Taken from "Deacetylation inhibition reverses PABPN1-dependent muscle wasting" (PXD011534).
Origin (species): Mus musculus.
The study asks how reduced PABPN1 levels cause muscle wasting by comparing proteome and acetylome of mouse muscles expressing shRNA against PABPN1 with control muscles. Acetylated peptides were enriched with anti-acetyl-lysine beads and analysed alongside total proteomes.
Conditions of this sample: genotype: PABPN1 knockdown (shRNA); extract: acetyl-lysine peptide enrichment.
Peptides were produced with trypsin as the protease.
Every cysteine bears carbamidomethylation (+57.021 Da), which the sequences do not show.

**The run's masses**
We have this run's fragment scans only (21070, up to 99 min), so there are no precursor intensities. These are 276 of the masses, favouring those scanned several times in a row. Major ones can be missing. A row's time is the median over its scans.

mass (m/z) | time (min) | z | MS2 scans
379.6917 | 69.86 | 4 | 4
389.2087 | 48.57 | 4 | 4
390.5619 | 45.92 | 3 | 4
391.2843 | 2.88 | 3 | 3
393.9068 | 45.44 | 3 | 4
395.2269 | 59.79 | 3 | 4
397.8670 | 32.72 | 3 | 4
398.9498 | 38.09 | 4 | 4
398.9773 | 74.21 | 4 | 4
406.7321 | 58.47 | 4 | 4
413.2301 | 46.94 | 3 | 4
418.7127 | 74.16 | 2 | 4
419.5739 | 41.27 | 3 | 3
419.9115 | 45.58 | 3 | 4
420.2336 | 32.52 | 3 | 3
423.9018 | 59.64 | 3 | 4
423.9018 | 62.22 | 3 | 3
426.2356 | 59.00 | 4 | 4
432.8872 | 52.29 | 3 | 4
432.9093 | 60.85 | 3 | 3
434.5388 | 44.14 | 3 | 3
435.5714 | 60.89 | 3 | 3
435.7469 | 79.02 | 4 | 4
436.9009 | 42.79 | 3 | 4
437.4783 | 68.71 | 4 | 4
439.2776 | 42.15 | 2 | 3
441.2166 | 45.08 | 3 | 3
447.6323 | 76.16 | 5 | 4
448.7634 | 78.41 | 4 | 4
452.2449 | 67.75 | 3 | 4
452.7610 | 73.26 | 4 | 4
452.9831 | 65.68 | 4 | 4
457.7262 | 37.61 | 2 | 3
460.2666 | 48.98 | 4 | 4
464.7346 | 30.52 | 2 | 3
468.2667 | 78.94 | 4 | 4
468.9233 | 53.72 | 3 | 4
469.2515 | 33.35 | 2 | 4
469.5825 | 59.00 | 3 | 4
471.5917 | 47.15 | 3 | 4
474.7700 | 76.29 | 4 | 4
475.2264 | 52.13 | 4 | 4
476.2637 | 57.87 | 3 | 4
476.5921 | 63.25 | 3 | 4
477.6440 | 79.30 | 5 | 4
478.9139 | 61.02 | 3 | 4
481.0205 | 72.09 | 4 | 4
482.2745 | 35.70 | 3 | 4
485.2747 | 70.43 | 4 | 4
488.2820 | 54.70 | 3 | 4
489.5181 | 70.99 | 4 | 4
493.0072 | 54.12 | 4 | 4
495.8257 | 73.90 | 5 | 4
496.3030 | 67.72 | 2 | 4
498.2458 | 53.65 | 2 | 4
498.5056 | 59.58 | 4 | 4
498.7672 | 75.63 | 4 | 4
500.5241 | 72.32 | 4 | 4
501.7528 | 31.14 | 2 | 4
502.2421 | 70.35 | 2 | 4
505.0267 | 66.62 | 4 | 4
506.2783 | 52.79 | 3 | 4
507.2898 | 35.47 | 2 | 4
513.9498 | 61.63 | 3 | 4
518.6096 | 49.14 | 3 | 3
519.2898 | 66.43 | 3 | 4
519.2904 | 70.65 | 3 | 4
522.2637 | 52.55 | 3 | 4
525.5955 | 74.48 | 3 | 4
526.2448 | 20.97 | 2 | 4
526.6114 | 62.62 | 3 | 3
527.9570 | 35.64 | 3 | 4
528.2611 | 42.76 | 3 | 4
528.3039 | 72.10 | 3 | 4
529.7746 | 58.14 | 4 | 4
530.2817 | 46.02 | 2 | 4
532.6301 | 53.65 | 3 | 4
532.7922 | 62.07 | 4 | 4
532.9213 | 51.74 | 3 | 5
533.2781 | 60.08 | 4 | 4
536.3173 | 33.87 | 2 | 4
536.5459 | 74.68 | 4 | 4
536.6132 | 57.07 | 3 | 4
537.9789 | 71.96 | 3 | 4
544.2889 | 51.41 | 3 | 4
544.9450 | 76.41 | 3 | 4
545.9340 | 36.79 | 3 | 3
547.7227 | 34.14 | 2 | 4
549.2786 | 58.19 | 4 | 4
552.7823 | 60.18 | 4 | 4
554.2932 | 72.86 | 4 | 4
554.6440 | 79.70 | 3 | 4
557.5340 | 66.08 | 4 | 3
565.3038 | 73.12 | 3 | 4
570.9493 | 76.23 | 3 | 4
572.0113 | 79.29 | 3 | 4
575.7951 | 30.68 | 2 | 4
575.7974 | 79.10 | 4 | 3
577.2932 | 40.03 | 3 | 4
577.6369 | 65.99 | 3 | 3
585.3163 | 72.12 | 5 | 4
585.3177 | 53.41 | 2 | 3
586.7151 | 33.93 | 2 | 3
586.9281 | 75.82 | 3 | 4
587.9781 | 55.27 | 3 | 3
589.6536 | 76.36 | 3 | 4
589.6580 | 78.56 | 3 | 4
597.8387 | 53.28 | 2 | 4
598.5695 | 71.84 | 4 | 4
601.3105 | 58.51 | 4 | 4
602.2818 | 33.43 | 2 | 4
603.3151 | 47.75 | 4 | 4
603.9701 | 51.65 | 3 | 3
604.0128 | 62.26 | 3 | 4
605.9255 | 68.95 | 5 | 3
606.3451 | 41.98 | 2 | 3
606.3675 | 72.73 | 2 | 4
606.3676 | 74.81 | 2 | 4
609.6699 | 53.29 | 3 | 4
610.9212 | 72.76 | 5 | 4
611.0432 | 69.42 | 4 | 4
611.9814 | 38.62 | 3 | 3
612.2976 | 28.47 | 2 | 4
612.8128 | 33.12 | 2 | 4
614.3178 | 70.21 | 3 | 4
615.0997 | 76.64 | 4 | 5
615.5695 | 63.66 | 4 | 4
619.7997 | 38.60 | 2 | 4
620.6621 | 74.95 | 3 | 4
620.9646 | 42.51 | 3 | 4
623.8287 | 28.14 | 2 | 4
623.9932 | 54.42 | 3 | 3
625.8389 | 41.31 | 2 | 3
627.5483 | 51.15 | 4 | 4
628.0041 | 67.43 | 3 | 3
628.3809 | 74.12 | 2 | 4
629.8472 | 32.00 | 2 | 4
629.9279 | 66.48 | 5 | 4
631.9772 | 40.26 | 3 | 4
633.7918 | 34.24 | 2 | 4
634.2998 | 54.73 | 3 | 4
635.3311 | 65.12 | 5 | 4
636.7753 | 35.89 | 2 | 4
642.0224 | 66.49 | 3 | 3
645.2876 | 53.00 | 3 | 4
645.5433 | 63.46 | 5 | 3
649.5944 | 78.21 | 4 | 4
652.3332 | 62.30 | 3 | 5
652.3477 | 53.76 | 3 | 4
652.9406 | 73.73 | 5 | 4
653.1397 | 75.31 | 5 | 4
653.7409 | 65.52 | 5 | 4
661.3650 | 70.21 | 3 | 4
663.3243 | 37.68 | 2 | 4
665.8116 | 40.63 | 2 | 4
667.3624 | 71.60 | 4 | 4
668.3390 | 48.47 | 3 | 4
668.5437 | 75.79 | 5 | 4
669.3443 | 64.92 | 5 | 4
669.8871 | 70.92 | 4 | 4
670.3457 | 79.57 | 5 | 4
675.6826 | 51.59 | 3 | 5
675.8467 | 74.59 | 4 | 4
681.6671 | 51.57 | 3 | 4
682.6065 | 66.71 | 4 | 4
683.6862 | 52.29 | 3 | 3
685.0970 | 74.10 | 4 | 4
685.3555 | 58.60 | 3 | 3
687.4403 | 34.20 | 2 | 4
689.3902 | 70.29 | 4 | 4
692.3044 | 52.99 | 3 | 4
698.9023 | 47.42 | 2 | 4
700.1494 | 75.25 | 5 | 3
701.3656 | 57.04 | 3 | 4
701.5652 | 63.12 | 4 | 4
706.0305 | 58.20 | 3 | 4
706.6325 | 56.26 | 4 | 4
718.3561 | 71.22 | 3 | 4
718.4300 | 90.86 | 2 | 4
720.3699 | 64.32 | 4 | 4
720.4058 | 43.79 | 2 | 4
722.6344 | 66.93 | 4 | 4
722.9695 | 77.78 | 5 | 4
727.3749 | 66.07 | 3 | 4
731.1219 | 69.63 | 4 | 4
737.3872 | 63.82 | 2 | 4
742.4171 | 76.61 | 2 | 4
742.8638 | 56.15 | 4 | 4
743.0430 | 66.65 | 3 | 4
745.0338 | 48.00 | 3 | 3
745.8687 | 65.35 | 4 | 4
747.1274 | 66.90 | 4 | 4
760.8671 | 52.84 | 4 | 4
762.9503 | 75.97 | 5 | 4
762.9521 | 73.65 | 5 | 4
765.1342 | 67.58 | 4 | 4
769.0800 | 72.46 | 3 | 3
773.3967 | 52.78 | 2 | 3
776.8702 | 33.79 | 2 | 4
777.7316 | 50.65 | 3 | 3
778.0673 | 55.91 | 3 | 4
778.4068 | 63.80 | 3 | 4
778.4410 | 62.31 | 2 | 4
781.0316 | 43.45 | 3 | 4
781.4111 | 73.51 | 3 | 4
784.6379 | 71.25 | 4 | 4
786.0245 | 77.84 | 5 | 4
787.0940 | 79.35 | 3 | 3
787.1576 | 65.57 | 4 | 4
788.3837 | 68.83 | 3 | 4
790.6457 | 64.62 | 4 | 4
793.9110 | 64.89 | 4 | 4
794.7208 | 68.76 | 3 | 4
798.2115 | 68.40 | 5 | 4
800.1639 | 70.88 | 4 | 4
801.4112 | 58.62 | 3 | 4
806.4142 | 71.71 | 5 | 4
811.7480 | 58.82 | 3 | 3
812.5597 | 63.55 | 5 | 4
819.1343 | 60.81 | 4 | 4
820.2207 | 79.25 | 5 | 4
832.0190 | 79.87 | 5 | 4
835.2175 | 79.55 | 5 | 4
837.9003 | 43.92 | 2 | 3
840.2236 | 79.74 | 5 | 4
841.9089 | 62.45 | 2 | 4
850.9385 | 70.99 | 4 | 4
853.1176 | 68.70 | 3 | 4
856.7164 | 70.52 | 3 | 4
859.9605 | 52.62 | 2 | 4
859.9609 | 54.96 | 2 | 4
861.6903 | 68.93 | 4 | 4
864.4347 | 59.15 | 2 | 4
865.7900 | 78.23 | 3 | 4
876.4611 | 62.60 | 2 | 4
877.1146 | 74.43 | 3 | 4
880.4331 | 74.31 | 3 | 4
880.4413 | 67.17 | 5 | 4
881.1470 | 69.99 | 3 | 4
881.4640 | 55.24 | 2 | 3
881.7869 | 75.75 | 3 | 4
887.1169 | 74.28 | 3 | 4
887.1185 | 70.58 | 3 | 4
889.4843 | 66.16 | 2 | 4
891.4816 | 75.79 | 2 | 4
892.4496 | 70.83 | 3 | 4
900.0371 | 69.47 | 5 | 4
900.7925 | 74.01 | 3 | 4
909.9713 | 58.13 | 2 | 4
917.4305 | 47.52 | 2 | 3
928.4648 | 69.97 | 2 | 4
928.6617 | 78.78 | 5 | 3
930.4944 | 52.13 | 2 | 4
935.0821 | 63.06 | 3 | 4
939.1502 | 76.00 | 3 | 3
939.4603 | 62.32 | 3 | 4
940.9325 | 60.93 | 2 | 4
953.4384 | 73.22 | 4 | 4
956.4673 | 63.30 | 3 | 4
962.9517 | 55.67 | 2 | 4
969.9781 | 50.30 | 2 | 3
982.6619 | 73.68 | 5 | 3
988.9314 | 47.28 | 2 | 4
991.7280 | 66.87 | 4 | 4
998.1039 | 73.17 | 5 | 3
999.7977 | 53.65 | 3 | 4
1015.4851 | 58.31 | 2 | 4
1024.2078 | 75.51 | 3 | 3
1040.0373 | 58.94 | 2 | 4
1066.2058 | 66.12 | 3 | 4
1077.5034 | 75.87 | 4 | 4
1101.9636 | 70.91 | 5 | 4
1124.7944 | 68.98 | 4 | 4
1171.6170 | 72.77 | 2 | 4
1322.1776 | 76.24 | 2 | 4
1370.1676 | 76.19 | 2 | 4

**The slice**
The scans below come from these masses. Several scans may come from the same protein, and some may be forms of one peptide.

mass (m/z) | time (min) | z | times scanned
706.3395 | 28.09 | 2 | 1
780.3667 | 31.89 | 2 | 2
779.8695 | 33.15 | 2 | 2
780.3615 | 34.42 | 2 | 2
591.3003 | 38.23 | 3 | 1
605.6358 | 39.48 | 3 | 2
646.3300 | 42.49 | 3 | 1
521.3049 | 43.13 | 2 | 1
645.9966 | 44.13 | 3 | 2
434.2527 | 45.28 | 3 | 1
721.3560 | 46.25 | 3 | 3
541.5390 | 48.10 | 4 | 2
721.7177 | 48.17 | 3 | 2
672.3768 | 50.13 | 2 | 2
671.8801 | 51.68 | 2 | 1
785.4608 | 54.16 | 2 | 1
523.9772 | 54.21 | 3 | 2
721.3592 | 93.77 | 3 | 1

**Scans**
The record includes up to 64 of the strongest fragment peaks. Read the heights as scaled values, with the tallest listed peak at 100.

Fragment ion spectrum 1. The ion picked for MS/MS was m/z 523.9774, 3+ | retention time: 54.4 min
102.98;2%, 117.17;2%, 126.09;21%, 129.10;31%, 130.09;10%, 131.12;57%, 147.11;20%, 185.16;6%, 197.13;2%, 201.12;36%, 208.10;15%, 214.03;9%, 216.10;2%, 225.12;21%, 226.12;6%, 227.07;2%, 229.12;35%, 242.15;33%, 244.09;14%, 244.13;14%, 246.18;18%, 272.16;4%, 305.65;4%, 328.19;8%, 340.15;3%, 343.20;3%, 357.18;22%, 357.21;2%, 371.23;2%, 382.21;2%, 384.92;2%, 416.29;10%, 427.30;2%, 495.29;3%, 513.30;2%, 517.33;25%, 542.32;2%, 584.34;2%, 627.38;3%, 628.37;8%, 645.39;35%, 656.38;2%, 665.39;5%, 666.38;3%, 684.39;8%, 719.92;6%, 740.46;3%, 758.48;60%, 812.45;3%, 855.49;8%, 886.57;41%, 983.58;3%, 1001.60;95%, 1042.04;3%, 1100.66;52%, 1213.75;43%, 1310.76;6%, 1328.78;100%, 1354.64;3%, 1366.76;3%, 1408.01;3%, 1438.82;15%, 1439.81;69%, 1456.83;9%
Matches:
#1 LQDLVDKLQTK[Acetyl]VK, probability 0.99
From: Myosin-4 (Myh4, Q5SX39)
Ions assigned: {"126.09": "Imm-K(ac)-NH3", "129.10": "y1-H2O", "130.09": "y1-NH3", "147.11": "y1", "201.12": "int. DL-CO", "216.10": "int. QD-CO", "225.12": "b2-NH3", "229.12": "int. DL", "242.15": "b2", "244.09": "int. QD", "244.13": "int. DK", "246.18": "y2", "272.16": "int. TK[Acetyl]", "328.19": "int. DLV", "340.15": "b3-NH3", "343.20": "int. VDK", "357.18": "b3", "357.21": "int. DKL", "371.23": "y6-NH3++", "416.29": "y3", "513.30": "int. LQTK[Acetyl]", "517.33": "y4", "542.32": "y9-NH3++", "627.38": "y5-H2O", "628.37": "y5-NH3", "645.39": "y5", "656.38": "y11-NH3++", "719.92": "y12-H2O++", "740.46": "y6-H2O", "758.48": "y6", "812.45": "b7", "886.57": "y7", "983.58": "y8-H2O", "1001.60": "y8", "1100.66": "y9", "1213.75": "y10", "1310.76": "y11-H2O", "1328.78": "y11", "1438.82": "y12-H2O", "1439.81": "y12-NH3", "1456.83": "y12"}

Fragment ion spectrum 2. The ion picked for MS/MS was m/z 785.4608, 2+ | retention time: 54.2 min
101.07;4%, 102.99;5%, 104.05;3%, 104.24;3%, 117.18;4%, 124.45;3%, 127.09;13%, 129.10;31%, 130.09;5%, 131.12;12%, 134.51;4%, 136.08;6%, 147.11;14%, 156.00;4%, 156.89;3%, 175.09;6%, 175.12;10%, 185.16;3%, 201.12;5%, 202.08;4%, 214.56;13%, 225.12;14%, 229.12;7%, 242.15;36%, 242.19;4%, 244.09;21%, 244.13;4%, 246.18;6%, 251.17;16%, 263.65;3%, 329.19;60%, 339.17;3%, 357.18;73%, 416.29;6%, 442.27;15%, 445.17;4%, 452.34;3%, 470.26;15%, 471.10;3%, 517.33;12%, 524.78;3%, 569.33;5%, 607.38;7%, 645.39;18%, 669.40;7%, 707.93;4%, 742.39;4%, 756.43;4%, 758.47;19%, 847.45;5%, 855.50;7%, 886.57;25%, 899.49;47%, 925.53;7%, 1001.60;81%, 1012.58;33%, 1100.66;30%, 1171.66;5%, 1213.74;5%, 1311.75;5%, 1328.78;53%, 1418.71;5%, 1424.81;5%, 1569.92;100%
Same neutral mass as scan 1, in a different charge state and at about the same time. The peaks in common include that scan's y4, y5, y6, y7, y8, y9, y10 and y11.
Matches:
#1 LQDLVDKLQTK[Acetyl]VK, probability 0.99
From: Myosin-4 (Myh4, Q5SX39)
Ions assigned: {"101.07": "Imm-Q", "129.10": "y1-H2O", "130.09": "y1-NH3", "147.11": "y1", "201.12": "int. DL-CO", "225.12": "b2-NH3", "229.12": "int. DL", "242.15": "b2", "242.19": "int. KL", "244.09": "int. QD", "244.13": "int. DK", "246.18": "y2", "339.17": "b3-H2O", "357.18": "b3", "416.29": "y3", "470.26": "b4", "517.33": "y4", "569.33": "b5", "607.38": "y10++", "645.39": "y5", "758.47": "y6", "886.57": "y7", "925.53": "b8", "1001.60": "y8", "1100.66": "y9", "1213.74": "y10", "1311.75": "y11-NH3", "1328.78": "y11", "1569.92": "parent"}

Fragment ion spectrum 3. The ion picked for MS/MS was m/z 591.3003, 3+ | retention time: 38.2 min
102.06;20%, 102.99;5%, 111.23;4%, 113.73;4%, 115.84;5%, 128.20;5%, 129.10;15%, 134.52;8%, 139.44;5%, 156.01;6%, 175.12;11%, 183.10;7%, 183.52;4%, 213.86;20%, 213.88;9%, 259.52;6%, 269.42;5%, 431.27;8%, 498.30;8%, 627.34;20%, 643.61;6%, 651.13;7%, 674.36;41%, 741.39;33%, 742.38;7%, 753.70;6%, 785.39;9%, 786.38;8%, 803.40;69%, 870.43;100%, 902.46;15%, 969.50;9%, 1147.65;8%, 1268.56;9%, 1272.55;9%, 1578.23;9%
Matches:
#1 VRELENEVENEQKR, probability 0.99
From: Myosin-4 (Myh4, Q5SX39)
Ions assigned: {"102.06": "Imm-E", "175.12": "y1", "431.27": "y3", "498.30": "b4", "627.34": "b5", "674.36": "y5", "741.39": "b6", "785.39": "y6-H2O", "786.38": "y6-NH3", "803.40": "y6", "870.43": "b7", "902.46": "y7", "969.50": "b8"}

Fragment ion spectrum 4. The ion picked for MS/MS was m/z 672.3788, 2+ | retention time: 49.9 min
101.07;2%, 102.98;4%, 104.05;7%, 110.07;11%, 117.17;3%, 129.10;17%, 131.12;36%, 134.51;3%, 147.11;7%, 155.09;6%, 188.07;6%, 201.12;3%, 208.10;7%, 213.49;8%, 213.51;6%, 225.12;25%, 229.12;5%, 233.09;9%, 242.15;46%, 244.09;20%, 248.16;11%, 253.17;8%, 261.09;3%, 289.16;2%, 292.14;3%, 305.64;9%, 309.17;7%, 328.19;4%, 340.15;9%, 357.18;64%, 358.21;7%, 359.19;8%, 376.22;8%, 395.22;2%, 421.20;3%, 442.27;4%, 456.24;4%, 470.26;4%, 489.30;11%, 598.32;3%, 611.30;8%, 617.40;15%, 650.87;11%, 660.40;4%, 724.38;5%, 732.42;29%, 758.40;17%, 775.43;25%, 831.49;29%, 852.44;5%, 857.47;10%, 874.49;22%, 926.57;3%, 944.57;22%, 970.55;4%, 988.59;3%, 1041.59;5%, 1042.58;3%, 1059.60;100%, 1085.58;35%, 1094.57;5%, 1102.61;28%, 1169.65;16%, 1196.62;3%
Compared with scan 2, the neutral mass is about 226.16 Da lighter. Shared peaks include that scan's b2, b3, b4 and y1. Shifted by that mass: scan 2's y7 to 660.40 (y5 here), y8 to 775.43 (y6 here), y9 to 874.49 (y7 here), y11 to 1102.61 (y9 here).
Matches:
#1 LQDLVDK[Carbamyl]LQTK, probability 0.90
From: Myosin-4 (Myh4, Q5SX39)
Ions assigned: {"101.07": "Imm-Q", "129.10": "y1-H2O", "147.11": "y1", "201.12": "int. DL-CO", "225.12": "b2-NH3", "229.12": "int. DL", "242.15": "b2", "244.09": "int. QD", "248.16": "y2", "328.19": "int. DLV", "340.15": "b3-NH3", "357.18": "b3", "358.21": "y3-H2O", "359.19": "y3-NH3", "376.22": "y3", "442.27": "a4", "456.24": "int. QDLV", "470.26": "b4", "489.30": "y4", "660.40": "y5", "758.40": "y6-NH3", "775.43": "y6", "857.47": "y7-NH3", "874.49": "y7", "970.55": "y8-NH3", "1085.58": "y9-NH3", "1102.61": "y9"}

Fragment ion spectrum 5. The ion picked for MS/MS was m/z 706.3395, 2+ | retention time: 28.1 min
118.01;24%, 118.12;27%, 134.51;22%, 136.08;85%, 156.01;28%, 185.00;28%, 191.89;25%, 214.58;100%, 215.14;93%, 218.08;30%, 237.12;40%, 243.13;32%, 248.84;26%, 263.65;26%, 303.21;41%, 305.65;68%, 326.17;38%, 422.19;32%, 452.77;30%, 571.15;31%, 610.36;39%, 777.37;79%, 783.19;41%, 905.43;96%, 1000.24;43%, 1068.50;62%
Matches:
#1 ELTYQTEEDRK, probability 0.99
From: Myosin-4 (Myh4, Q5SX39) (or a close relative)
Ions assigned: {"136.08": "Imm-Y", "215.14": "a2", "243.13": "b2", "303.21": "y2", "326.17": "b3-H2O", "777.37": "y6", "905.43": "y7", "1068.50": "y8"}

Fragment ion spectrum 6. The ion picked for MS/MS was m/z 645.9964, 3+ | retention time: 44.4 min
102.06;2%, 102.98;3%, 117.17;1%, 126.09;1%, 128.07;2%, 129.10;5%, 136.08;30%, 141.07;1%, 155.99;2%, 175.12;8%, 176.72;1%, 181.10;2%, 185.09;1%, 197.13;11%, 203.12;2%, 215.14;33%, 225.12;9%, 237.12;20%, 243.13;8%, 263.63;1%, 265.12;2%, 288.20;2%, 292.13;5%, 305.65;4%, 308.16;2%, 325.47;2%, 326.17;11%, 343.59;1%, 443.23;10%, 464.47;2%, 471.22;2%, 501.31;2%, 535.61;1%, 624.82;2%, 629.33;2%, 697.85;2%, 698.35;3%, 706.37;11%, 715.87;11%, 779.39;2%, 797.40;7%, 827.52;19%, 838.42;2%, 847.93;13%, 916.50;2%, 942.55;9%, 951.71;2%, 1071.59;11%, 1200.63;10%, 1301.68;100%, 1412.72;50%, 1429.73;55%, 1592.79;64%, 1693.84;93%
Compared with scan 5, the neutral mass is about 524.30 Da heavier. Shared peaks include that scan's b2. Moved by the same mass: scan 5's y2 to 827.52 (y6 here), y6 to 1301.68 (y10 here), y7 to 1429.73 (y11 here), y8 to 1592.79 (y12 here).
Matches:
#1 ELTYQTEEDRK[Acetyl]NVLR, probability 0.99
From: Myosin-4 (Myh4, Q5SX39) (or a close relative)
Ions assigned: {"102.06": "a1", "126.09": "Imm-K(ac)-NH3", "136.08": "Imm-Y", "175.12": "y1", "215.14": "a2", "225.12": "b2-H2O", "237.12": "int. TY-CO", "243.13": "b2", "265.12": "int. TY", "288.20": "y2", "292.13": "int. YQ", "326.17": "b3-H2O", "501.31": "y4", "706.37": "y11-H2O++", "827.52": "y6", "838.42": "y13-H2O++", "942.55": "y7", "1071.59": "y8", "1200.63": "y9", "1301.68": "y10", "1412.72": "y11-NH3", "1429.73": "y11", "1592.79": "y12", "1693.84": "y13"}

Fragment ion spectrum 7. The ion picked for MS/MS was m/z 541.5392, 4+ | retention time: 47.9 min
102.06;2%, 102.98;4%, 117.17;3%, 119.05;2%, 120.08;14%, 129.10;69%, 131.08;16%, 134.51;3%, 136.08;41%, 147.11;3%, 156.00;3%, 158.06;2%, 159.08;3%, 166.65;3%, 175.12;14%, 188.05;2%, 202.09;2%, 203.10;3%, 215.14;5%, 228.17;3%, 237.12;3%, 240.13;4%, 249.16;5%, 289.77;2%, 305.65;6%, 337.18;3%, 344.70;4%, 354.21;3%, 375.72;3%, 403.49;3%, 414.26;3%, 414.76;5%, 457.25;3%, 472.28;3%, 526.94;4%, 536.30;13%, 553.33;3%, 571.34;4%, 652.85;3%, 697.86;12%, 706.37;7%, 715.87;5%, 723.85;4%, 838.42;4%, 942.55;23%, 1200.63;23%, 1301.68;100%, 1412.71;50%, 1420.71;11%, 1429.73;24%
Against scan 6, the neutral mass is about 227.16 Da heavier. Recurring here: that scan's y1, y7, y9, y10 and y11.
Matches:
#1 VKELTYQTEEDRK[Acetyl]NVLR, probability 0.99
From: Myosin-4 (Myh4, Q5SX39) (or a close relative)
Ions assigned: {"102.06": "Imm-E", "136.08": "Imm-Y", "175.12": "y1", "215.14": "int. LT", "228.17": "b2", "414.26": "y6++", "472.28": "int. KELT", "536.30": "y8++", "553.33": "b5-H2O", "571.34": "b5", "706.37": "y11-H2O++", "838.42": "y13-H2O++", "942.55": "y7", "1200.63": "y9", "1301.68": "y10", "1412.71": "y11-NH3", "1429.73": "y11"}

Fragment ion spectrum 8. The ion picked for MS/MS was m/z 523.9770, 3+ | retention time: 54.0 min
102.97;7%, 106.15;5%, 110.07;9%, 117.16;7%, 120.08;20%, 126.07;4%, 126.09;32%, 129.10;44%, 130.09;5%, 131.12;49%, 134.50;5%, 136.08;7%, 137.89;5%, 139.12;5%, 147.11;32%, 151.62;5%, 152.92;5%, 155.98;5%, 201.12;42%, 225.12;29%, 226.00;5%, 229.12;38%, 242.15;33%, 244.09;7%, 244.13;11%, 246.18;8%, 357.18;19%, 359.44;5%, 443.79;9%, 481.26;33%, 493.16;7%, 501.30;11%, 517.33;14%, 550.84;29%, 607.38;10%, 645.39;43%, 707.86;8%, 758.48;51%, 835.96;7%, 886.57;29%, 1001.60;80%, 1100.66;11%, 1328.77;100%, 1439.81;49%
Same precursor as scan 1 and at about the same time. Recurring here: scan 1's y2, y4, y5, y6, y7, y8, y9 and y11.
Matches:
#1 LQDLVDKLQTK[Acetyl]VK, probability 0.99
From: Myosin-4 (Myh4, Q5SX39)
Ions assigned: {"126.09": "Imm-K(ac)-NH3", "129.10": "y1-H2O", "130.09": "y1-NH3", "147.11": "y1", "201.12": "int. DL-CO", "225.12": "b2-NH3", "229.12": "int. DL", "242.15": "b2", "244.09": "int. QD", "244.13": "int. DK", "246.18": "y2", "357.18": "b3", "443.79": "y7++", "501.30": "y8++", "517.33": "y4", "550.84": "y9++", "607.38": "y10++", "645.39": "y5", "758.48": "y6", "886.57": "y7", "1001.60": "y8", "1100.66": "y9", "1328.77": "y11", "1439.81": "y12-NH3"}

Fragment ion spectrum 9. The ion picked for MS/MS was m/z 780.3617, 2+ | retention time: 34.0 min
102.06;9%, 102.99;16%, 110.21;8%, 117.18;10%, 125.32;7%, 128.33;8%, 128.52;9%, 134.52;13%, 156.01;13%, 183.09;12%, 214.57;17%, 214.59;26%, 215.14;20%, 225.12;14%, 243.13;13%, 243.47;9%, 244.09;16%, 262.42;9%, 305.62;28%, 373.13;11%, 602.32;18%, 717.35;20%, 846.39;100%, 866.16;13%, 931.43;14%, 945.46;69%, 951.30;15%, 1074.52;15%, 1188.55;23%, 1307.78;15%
Matches:
#1 ELENEVENEQK[Carbamyl]R, probability 0.90
From: Myosin-4 (Myh4, Q5SX39)
Ions assigned: {"102.06": "a1", "215.14": "a2", "225.12": "b2-H2O", "243.13": "b2", "373.13": "int. ENE", "717.35": "y5", "846.39": "y6", "945.46": "y7", "1074.52": "y8", "1188.55": "y9"}

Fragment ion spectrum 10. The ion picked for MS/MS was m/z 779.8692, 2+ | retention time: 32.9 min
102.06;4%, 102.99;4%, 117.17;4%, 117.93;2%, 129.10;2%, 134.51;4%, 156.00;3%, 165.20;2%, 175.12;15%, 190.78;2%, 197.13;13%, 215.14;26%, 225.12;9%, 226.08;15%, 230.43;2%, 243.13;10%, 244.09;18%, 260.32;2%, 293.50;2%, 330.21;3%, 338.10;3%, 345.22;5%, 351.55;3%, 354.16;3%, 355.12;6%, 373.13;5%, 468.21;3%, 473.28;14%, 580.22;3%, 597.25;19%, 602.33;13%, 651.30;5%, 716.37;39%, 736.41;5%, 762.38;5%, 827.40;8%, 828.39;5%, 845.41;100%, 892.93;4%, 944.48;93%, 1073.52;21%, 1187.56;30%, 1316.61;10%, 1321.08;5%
Relative to scan 9, this peptide measures about 0.99 Da lighter. The peaks in common include scan 9's b2. Shifted by that mass: scan 9's y5 to 716.37, y6 to 845.41, y7 to 944.48, y8 to 1073.52, y9 to 1187.56.
Matches:
#1 ELENEVENEQK[Acetyl]R, probability 0.99
From: Myosin-4 (Myh4, Q5SX39)
Ions assigned: {"102.06": "a1", "175.12": "y1", "215.14": "a2", "225.12": "b2-H2O", "226.08": "int. EN-H2O", "243.13": "b2", "244.09": "int. EN", "345.22": "y2", "354.16": "b3-H2O", "355.12": "int. ENE-H2O", "373.13": "int. ENE", "468.21": "b4-H2O", "473.28": "y3", "597.25": "b5-H2O", "602.33": "y4", "716.37": "y5", "827.40": "y6-H2O", "828.39": "y6-NH3", "845.41": "y6", "944.48": "y7", "1073.52": "y8", "1187.56": "y9", "1316.61": "y10"}

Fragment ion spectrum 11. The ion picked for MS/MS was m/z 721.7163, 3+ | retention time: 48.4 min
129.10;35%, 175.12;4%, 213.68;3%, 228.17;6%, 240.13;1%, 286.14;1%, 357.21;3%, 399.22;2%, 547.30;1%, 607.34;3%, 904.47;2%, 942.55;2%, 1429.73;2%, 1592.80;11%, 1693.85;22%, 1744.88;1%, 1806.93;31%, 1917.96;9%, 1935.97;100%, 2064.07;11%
Same neutral mass as scan 7, at another charge. The peaks in common include scan 7's b2, y1, y7 and y11.
Matches:
#1 VKELTYQTEEDRK[Acetyl]NVLR, probability 0.99
From: Myosin-4 (Myh4, Q5SX39) (or a close relative)
Ions assigned: {"175.12": "y1", "228.17": "b2", "357.21": "b3", "942.55": "y7", "1429.73": "y11", "1592.80": "y12", "1693.85": "y13", "1806.93": "y14", "1917.96": "y15-H2O", "1935.97": "y15", "2064.07": "y16"}

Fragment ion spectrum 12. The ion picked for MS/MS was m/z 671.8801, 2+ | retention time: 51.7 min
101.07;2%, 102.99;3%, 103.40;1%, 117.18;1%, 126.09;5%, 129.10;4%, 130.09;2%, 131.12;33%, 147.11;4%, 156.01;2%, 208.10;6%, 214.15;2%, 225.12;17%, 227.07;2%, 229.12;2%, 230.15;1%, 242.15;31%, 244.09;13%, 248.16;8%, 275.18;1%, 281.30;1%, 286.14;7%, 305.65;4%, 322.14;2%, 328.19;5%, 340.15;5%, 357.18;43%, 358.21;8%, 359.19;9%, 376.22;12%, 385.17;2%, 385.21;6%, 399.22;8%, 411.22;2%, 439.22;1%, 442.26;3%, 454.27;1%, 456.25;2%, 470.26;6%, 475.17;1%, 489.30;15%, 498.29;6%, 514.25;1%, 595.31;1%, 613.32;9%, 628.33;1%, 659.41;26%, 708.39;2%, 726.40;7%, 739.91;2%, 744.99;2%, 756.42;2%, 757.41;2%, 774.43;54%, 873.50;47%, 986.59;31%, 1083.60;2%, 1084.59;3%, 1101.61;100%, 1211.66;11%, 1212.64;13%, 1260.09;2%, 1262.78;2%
Against scan 2, the neutral mass is about 227.16 Da lighter. Recurring here: that scan's b2, b3, b4 and y1. Shifted by that mass: scan 2's y7 to 659.41 (y5 here), y8 to 774.43 (y6 here), y9 to 873.50 (y7 here), y10 to 986.59 (y8 here), y11 to 1101.61 (y9 here).
Matches:
#1 LQDLVDK[Acetyl]LQTK, probability 0.99
From: Myosin-4 (Myh4, Q5SX39)
Ions assigned: {"101.07": "Imm-Q", "126.09": "Imm-K(ac)-NH3", "129.10": "y1-H2O", "130.09": "y1-NH3", "147.11": "y1", "214.15": "a2", "225.12": "b2-NH3", "229.12": "int. DL", "230.15": "y2-H2O", "242.15": "b2", "244.09": "int. QD", "248.16": "y2", "286.14": "int. DK[Acetyl]", "328.19": "int. DLV", "340.15": "b3-NH3", "357.18": "b3", "358.21": "y3-H2O", "359.19": "y3-NH3", "376.22": "y3", "385.21": "int. VDK[Acetyl]", "399.22": "int. DK[Acetyl]L", "442.26": "a4", "456.25": "int. QDLV", "470.26": "b4", "489.30": "y4", "498.29": "int. LVDK[Acetyl]", "659.41": "y5", "756.42": "y6-H2O", "757.41": "y6-NH3", "774.43": "y6", "873.50": "y7", "986.59": "y8", "1083.60": "y9-H2O", "1084.59": "y9-NH3", "1101.61": "y9", "1211.66": "y10-H2O", "1212.64": "y10-NH3"}

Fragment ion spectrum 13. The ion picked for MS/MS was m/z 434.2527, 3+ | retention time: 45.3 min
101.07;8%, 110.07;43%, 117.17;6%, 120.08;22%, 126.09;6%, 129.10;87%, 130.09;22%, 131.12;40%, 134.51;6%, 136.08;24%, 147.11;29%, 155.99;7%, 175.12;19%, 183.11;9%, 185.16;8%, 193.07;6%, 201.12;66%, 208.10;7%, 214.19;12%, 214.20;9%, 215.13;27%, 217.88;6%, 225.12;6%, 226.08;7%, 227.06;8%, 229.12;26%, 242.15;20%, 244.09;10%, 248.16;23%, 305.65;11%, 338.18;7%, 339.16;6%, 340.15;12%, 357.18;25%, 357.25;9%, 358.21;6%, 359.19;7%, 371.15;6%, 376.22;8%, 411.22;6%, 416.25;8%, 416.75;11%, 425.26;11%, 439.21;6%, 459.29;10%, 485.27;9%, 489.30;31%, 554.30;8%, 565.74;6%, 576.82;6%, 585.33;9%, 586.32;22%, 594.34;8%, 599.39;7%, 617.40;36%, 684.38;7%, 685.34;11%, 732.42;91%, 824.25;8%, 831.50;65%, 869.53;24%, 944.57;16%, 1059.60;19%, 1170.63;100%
Relative to scan 12, this peptide measures about 42.01 Da lighter. The peaks in common include scan 12's b2, b3, y1, y2, y3 and y4. Moved by the same mass: scan 12's y5 to 617.40, y6 to 732.42, y7 to 831.50, y8 to 944.57, y9 to 1059.60.
Matches:
#1 LQDLVDKLQTK, probability 0.99
From: Myosin-4 (Myh4, Q5SX39)
Ions assigned: {"101.07": "Imm-Q", "129.10": "y1-H2O", "130.09": "y1-NH3", "147.11": "y1", "201.12": "int. DL-CO", "225.12": "b2-NH3", "229.12": "int. DL", "242.15": "b2", "244.09": "int. QD", "248.16": "y2", "339.16": "b3-H2O", "340.15": "b3-NH3", "357.18": "b3", "358.21": "y3-H2O", "359.19": "y3-NH3", "376.22": "y3", "416.25": "y7++", "485.27": "int. DKLQ", "489.30": "y4", "585.33": "y10-H2O++", "594.34": "y10++", "599.39": "y5-H2O", "617.40": "y5", "732.42": "y6", "831.50": "y7", "944.57": "y8", "1059.60": "y9", "1170.63": "y10-NH3"}

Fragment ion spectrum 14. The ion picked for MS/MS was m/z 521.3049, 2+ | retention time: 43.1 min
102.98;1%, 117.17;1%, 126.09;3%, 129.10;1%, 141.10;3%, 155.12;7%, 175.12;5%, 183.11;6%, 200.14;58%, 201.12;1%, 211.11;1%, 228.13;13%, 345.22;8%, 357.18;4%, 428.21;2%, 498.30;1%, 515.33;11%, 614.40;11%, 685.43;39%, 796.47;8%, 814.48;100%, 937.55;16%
Matches:
#1 NIEAVK[Acetyl]GLR, probability 0.99
From: Myosin-4 (Myh4, Q5SX39)
Ions assigned: {"126.09": "Imm-K(ac)-NH3", "175.12": "y1", "200.14": "a2", "211.11": "b2-NH3", "228.13": "b2", "345.22": "y3", "357.18": "b3", "428.21": "b4", "498.30": "y4-NH3", "515.33": "y4", "614.40": "y5", "685.43": "y6", "796.47": "y7-H2O", "814.48": "y7"}

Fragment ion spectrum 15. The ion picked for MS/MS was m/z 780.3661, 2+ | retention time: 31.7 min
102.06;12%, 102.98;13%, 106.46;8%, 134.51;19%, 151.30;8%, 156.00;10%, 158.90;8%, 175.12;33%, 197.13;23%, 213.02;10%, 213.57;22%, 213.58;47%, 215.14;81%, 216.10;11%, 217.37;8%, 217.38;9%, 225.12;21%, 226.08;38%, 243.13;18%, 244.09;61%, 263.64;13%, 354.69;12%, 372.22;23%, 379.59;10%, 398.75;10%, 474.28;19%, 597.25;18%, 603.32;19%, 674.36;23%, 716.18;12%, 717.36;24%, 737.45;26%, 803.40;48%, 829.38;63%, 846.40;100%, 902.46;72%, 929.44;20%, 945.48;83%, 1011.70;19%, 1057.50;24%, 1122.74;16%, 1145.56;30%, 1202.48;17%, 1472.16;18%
Same precursor as scan 9, but 2 min earlier. Shared peaks include that scan's b2, y5, y6 and y7.
Matches:
#1 ELENEVENEQK[Carbamyl]R, probability 0.90
From: Myosin-4 (Myh4, Q5SX39)
Ions assigned: {"102.06": "a1", "175.12": "y1", "215.14": "a2", "216.10": "int. EN-CO", "225.12": "b2-H2O", "226.08": "int. EN-H2O", "243.13": "b2", "244.09": "int. EN", "474.28": "y3", "597.25": "b5-H2O", "603.32": "y4", "717.36": "y5", "829.38": "y6-NH3", "846.40": "y6", "945.48": "y7"}

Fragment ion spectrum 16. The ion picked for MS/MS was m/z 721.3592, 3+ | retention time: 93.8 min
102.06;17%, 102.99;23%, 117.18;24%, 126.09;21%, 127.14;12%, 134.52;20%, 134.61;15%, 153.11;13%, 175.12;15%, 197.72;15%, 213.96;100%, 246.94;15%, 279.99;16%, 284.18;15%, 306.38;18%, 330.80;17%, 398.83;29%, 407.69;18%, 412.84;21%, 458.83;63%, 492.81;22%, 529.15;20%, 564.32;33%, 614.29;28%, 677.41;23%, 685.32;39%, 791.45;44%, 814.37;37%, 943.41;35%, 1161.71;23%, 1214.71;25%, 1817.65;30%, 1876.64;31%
Matches:
#1 RQAEEAEEQSNVNLAK[Acetyl]FR picked at isotope +1, probability 0.70
#2 RQAEEAEEQSNVN[Deamidated]LAK[Acetyl]FR, probability 0.15
The extra dalton could be deamidation or an isotope peak.
From: Myosin-4 (Myh4, Q5SX39) (or a close relative)
Ions assigned, taking the likeliest candidate: {"102.06": "Imm-E", "126.09": "Imm-K(ac)-NH3", "175.12": "y1", "407.69": "b7++", "614.29": "b5", "685.32": "b6", "814.37": "b7", "943.41": "b8"}

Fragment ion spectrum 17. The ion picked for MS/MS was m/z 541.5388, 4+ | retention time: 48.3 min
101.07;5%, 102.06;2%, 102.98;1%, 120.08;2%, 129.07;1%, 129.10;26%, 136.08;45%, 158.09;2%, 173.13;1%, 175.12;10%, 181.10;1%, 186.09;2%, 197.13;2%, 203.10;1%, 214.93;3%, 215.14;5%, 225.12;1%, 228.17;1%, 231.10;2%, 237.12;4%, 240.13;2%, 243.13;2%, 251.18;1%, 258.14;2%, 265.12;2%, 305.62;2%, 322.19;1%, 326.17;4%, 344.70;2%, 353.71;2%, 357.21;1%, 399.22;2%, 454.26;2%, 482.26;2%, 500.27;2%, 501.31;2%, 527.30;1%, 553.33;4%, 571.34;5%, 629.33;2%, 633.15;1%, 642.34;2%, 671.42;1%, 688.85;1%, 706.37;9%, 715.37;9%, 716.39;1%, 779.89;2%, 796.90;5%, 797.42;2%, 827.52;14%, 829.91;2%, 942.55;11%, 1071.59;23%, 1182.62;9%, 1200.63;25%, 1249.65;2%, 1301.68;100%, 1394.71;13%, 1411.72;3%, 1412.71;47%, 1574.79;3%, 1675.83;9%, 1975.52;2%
Same neutral mass as scan 11, at another charge and at about the same time. Recurring here: that scan's b2, b3, y1 and y7.
Matches:
#1 VKELTYQTEEDRK[Acetyl]NVLR, probability 0.99
From: Myosin-4 (Myh4, Q5SX39) (or a close relative)
Ions assigned: {"101.07": "Imm-Q", "102.06": "Imm-E", "136.08": "Imm-Y", "158.09": "y1-NH3", "175.12": "y1", "197.13": "int. LT-H2O", "203.10": "int. TE-CO", "215.14": "int. LT", "225.12": "int. EL-H2O", "228.17": "b2", "231.10": "int. TE", "237.12": "int. TY-CO", "240.13": "int. KE-H2O", "243.13": "int. EL", "258.14": "int. KE", "265.12": "int. TY", "357.21": "b3", "482.26": "b8++", "501.31": "y4", "527.30": "y8-H2O++", "553.33": "b5-H2O", "571.34": "b5", "642.34": "y10-H2O++", "671.42": "y5", "706.37": "y11-H2O++", "715.37": "y11++", "716.39": "b6-H2O", "796.90": "y12++", "827.52": "y6", "942.55": "y7", "1071.59": "y8", "1182.62": "y9-H2O", "1200.63": "y9", "1301.68": "y10", "1411.72": "y11-H2O", "1412.71": "y11-NH3", "1574.79": "y12-H2O", "1675.83": "y13-H2O"}

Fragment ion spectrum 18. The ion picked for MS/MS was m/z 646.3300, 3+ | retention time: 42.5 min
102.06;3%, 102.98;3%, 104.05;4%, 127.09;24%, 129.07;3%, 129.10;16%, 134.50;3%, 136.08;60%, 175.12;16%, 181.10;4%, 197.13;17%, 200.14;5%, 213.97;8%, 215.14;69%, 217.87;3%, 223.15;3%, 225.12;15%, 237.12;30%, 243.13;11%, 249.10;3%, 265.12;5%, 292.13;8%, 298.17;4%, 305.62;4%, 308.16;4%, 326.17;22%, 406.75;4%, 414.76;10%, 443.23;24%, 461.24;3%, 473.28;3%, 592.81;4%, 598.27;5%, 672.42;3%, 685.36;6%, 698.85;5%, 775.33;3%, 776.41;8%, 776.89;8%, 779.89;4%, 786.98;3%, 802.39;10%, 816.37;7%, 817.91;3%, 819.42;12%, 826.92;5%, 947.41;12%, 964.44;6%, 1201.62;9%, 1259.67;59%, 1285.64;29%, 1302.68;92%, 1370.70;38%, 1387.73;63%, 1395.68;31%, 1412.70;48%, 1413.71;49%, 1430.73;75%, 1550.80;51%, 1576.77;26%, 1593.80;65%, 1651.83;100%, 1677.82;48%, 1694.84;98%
Relative to scan 6, this peptide measures about 1.00 Da heavier. The peaks in common include that scan's b2 and y1. Shifted by that mass: scan 6's y9 to 1201.62, y10 to 1302.68, y11 to 1430.73, y12 to 1593.80, y13 to 1694.84.
Matches:
#1 ELTYQTEEDRK[Carbamyl]NVLR, probability 0.70
From: Myosin-4 (Myh4, Q5SX39) (or a close relative), if the peptide is right
Ions assigned: {"102.06": "a1", "136.08": "Imm-Y", "175.12": "y1", "215.14": "a2", "225.12": "b2-H2O", "237.12": "int. TY-CO", "243.13": "b2", "265.12": "int. TY", "292.13": "int. YQ", "326.17": "b3-H2O", "414.76": "y6++", "592.81": "y9-NH3++", "672.42": "y5", "1201.62": "y9", "1285.64": "y10-NH3", "1302.68": "y10", "1413.71": "y11-NH3", "1430.73": "y11", "1576.77": "y12-NH3", "1593.80": "y12", "1677.82": "y13-NH3", "1694.84": "y13"}

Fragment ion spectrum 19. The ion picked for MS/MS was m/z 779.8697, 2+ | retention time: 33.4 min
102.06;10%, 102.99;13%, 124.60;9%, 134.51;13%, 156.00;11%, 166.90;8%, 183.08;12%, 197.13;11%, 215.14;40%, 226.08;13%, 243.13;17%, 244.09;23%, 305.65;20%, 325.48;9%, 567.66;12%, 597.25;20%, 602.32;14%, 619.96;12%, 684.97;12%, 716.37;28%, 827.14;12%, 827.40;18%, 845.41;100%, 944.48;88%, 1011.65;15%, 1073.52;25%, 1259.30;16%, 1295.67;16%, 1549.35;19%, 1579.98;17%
The same precursor as scan 10 and at about the same time. Recurring here: that scan's b2, y4, y5, y6, y7 and y8.
Matches:
#1 ELENEVENEQK[Acetyl]R, probability 0.99
From: Myosin-4 (Myh4, Q5SX39)
Ions assigned: {"102.06": "a1", "215.14": "a2", "226.08": "int. EN-H2O", "243.13": "b2", "244.09": "int. EN", "597.25": "b5-H2O", "602.32": "y4", "716.37": "y5", "827.40": "y6-H2O", "845.41": "y6", "944.48": "y7", "1073.52": "y8"}

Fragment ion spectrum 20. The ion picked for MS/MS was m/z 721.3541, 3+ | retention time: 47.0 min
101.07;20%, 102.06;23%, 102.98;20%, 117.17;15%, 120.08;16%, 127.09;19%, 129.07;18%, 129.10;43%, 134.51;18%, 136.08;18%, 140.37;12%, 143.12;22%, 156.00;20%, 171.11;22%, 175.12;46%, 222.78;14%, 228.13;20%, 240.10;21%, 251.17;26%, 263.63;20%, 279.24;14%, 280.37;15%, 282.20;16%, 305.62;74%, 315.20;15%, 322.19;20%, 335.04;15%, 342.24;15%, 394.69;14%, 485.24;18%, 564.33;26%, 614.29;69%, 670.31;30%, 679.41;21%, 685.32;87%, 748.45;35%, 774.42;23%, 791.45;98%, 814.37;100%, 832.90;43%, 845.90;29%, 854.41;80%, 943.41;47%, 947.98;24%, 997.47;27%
Matches:
#1 RQAEEAEEQSNVN[Deamidated]LAK[Acetyl]FR, probability 0.85
From: Myosin-4 (Myh4, Q5SX39) (or a close relative)
Ions assigned: {"101.07": "Imm-Q", "102.06": "Imm-E", "120.08": "Imm-F", "143.12": "Imm-K(ac)", "175.12": "y1", "322.19": "y2", "485.24": "b4", "614.29": "b5", "685.32": "b6", "774.42": "y6-NH3", "814.37": "b7", "943.41": "b8"}

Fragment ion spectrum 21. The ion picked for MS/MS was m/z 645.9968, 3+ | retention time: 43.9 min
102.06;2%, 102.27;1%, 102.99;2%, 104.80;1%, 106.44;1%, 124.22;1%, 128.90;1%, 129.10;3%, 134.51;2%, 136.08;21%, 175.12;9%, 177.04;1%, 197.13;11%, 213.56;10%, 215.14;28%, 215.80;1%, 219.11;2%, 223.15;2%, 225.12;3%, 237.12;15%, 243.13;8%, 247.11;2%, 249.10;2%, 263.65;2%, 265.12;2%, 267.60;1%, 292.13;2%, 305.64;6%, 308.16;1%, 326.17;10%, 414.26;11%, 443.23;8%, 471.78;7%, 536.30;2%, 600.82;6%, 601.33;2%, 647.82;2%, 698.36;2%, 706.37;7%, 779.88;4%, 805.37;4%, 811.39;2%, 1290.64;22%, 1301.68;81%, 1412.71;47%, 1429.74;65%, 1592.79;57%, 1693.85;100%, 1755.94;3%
Same precursor as scan 6 and at about the same time. Shared peaks include that scan's b2, y1, y10, y11, y12 and y13.
Matches:
#1 ELTYQTEEDRK[Acetyl]NVLR, probability 0.99
From: Myosin-4 (Myh4, Q5SX39) (or a close relative)
Ions assigned: {"102.06": "a1", "136.08": "Imm-Y", "175.12": "y1", "215.14": "a2", "225.12": "b2-H2O", "237.12": "int. TY-CO", "243.13": "b2", "247.11": "int. TY-H2O", "265.12": "int. TY", "292.13": "int. YQ", "326.17": "b3-H2O", "414.26": "y6++", "471.78": "y7++", "536.30": "y8++", "600.82": "y9++", "706.37": "y11-H2O++", "1301.68": "y10", "1412.71": "y11-NH3", "1429.74": "y11", "1592.79": "y12", "1693.85": "y13"}

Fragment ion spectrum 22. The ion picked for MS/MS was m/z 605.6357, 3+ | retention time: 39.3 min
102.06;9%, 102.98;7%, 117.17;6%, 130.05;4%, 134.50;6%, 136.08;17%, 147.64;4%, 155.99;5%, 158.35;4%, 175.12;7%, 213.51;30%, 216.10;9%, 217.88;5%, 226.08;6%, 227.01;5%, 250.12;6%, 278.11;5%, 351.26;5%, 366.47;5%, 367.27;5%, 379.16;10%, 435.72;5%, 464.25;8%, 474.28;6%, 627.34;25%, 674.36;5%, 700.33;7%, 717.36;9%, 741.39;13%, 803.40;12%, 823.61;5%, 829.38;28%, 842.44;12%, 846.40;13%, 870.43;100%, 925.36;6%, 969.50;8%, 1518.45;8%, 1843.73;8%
Compared with scan 3, the neutral mass is about 43.01 Da heavier. Shared peaks include scan 3's b5, b6, b7, b8 and y1. Moved by the same mass: that scan's y3 to 474.28, y5 to 717.36, y6 to 846.40.
Matches:
#1 VRELENEVENEQK[Carbamyl]R, probability 0.90
From: Myosin-4 (Myh4, Q5SX39)
Ions assigned: {"102.06": "Imm-E", "175.12": "y1", "435.72": "b7++", "474.28": "y3", "627.34": "b5", "700.33": "y5-NH3", "717.36": "y5", "741.39": "b6", "829.38": "y6-NH3", "842.44": "a7", "846.40": "y6", "870.43": "b7", "969.50": "b8"}

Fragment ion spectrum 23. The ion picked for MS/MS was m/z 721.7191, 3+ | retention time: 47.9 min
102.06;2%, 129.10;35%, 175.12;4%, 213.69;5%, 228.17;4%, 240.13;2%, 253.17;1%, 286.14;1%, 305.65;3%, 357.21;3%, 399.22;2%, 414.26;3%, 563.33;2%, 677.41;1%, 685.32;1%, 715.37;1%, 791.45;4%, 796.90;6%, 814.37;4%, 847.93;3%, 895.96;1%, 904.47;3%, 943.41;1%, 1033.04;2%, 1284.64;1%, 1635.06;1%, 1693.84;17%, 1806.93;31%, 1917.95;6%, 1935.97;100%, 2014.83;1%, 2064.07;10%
The same neutral mass as scan 7, in a different charge state and at about the same time. The peaks in common include that scan's b2, y1 and y6++.
Matches:
#1 VKELTYQTEEDRK[Acetyl]NVLR, probability 0.99
From: Myosin-4 (Myh4, Q5SX39) (or a close relative)
Ions assigned: {"102.06": "Imm-E", "175.12": "y1", "228.17": "b2", "357.21": "b3", "414.26": "y6++", "715.37": "y11++", "796.90": "y12++", "1284.64": "y10-NH3", "1693.84": "y13", "1806.93": "y14", "1917.95": "y15-H2O", "1935.97": "y15", "2064.07": "y16"}

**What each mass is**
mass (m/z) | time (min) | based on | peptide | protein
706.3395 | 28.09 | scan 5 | ELTYQTEEDRK | Myh4 (or a close relative)
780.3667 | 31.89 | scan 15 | ELENEVENEQK[Carbamyl]R | Myh4
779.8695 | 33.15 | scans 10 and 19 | ELENEVENEQK[Acetyl]R | Myh4
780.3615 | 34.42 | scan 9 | ELENEVENEQK[Carbamyl]R | Myh4
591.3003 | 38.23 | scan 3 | VRELENEVENEQKR | Myh4
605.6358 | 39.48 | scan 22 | VRELENEVENEQK[Carbamyl]R | Myh4
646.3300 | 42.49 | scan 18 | ELTYQTEEDRK[Carbamyl]NVLR (uncertain) | Myh4 (or a close relative), if the peptide is right
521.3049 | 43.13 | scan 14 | NIEAVK[Acetyl]GLR | Myh4
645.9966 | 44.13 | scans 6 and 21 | ELTYQTEEDRK[Acetyl]NVLR | Myh4 (or a close relative)
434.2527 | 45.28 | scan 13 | LQDLVDKLQTK | Myh4
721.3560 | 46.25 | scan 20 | RQAEEAEEQSNVN[Deamidated]LAK[Acetyl]FR | Myh4 (or a close relative)
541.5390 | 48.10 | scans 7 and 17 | VKELTYQTEEDRK[Acetyl]NVLR | Myh4 (or a close relative)
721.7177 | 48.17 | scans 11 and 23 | VKELTYQTEEDRK[Acetyl]NVLR | Myh4 (or a close relative)
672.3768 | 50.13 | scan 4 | LQDLVDK[Carbamyl]LQTK | Myh4
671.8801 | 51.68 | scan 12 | LQDLVDK[Acetyl]LQTK | Myh4
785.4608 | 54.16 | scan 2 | LQDLVDKLQTK[Acetyl]VK | Myh4
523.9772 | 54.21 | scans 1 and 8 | LQDLVDKLQTK[Acetyl]VK | Myh4
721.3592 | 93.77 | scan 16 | RQAEEAEEQSNVNLAK[Acetyl]FR picked at isotope +1 (uncertain) | Myh4 (or a close relative)

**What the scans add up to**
- Scans 1, 2, 3, 4, 5, 6, 7, 8, 9, 10, 11, 12, 13, 14, 15, 16, 17, 19, 20, 21, 22 and 23: 9 peptides of Myosin-4 (Myh4, Q5SX39). These scans cover residues 1823-1845, 1851-1880 and 1884-1901 of its 1939 residues. 4 of the peptides could also come from a close relative. Scan 18 may belong here too.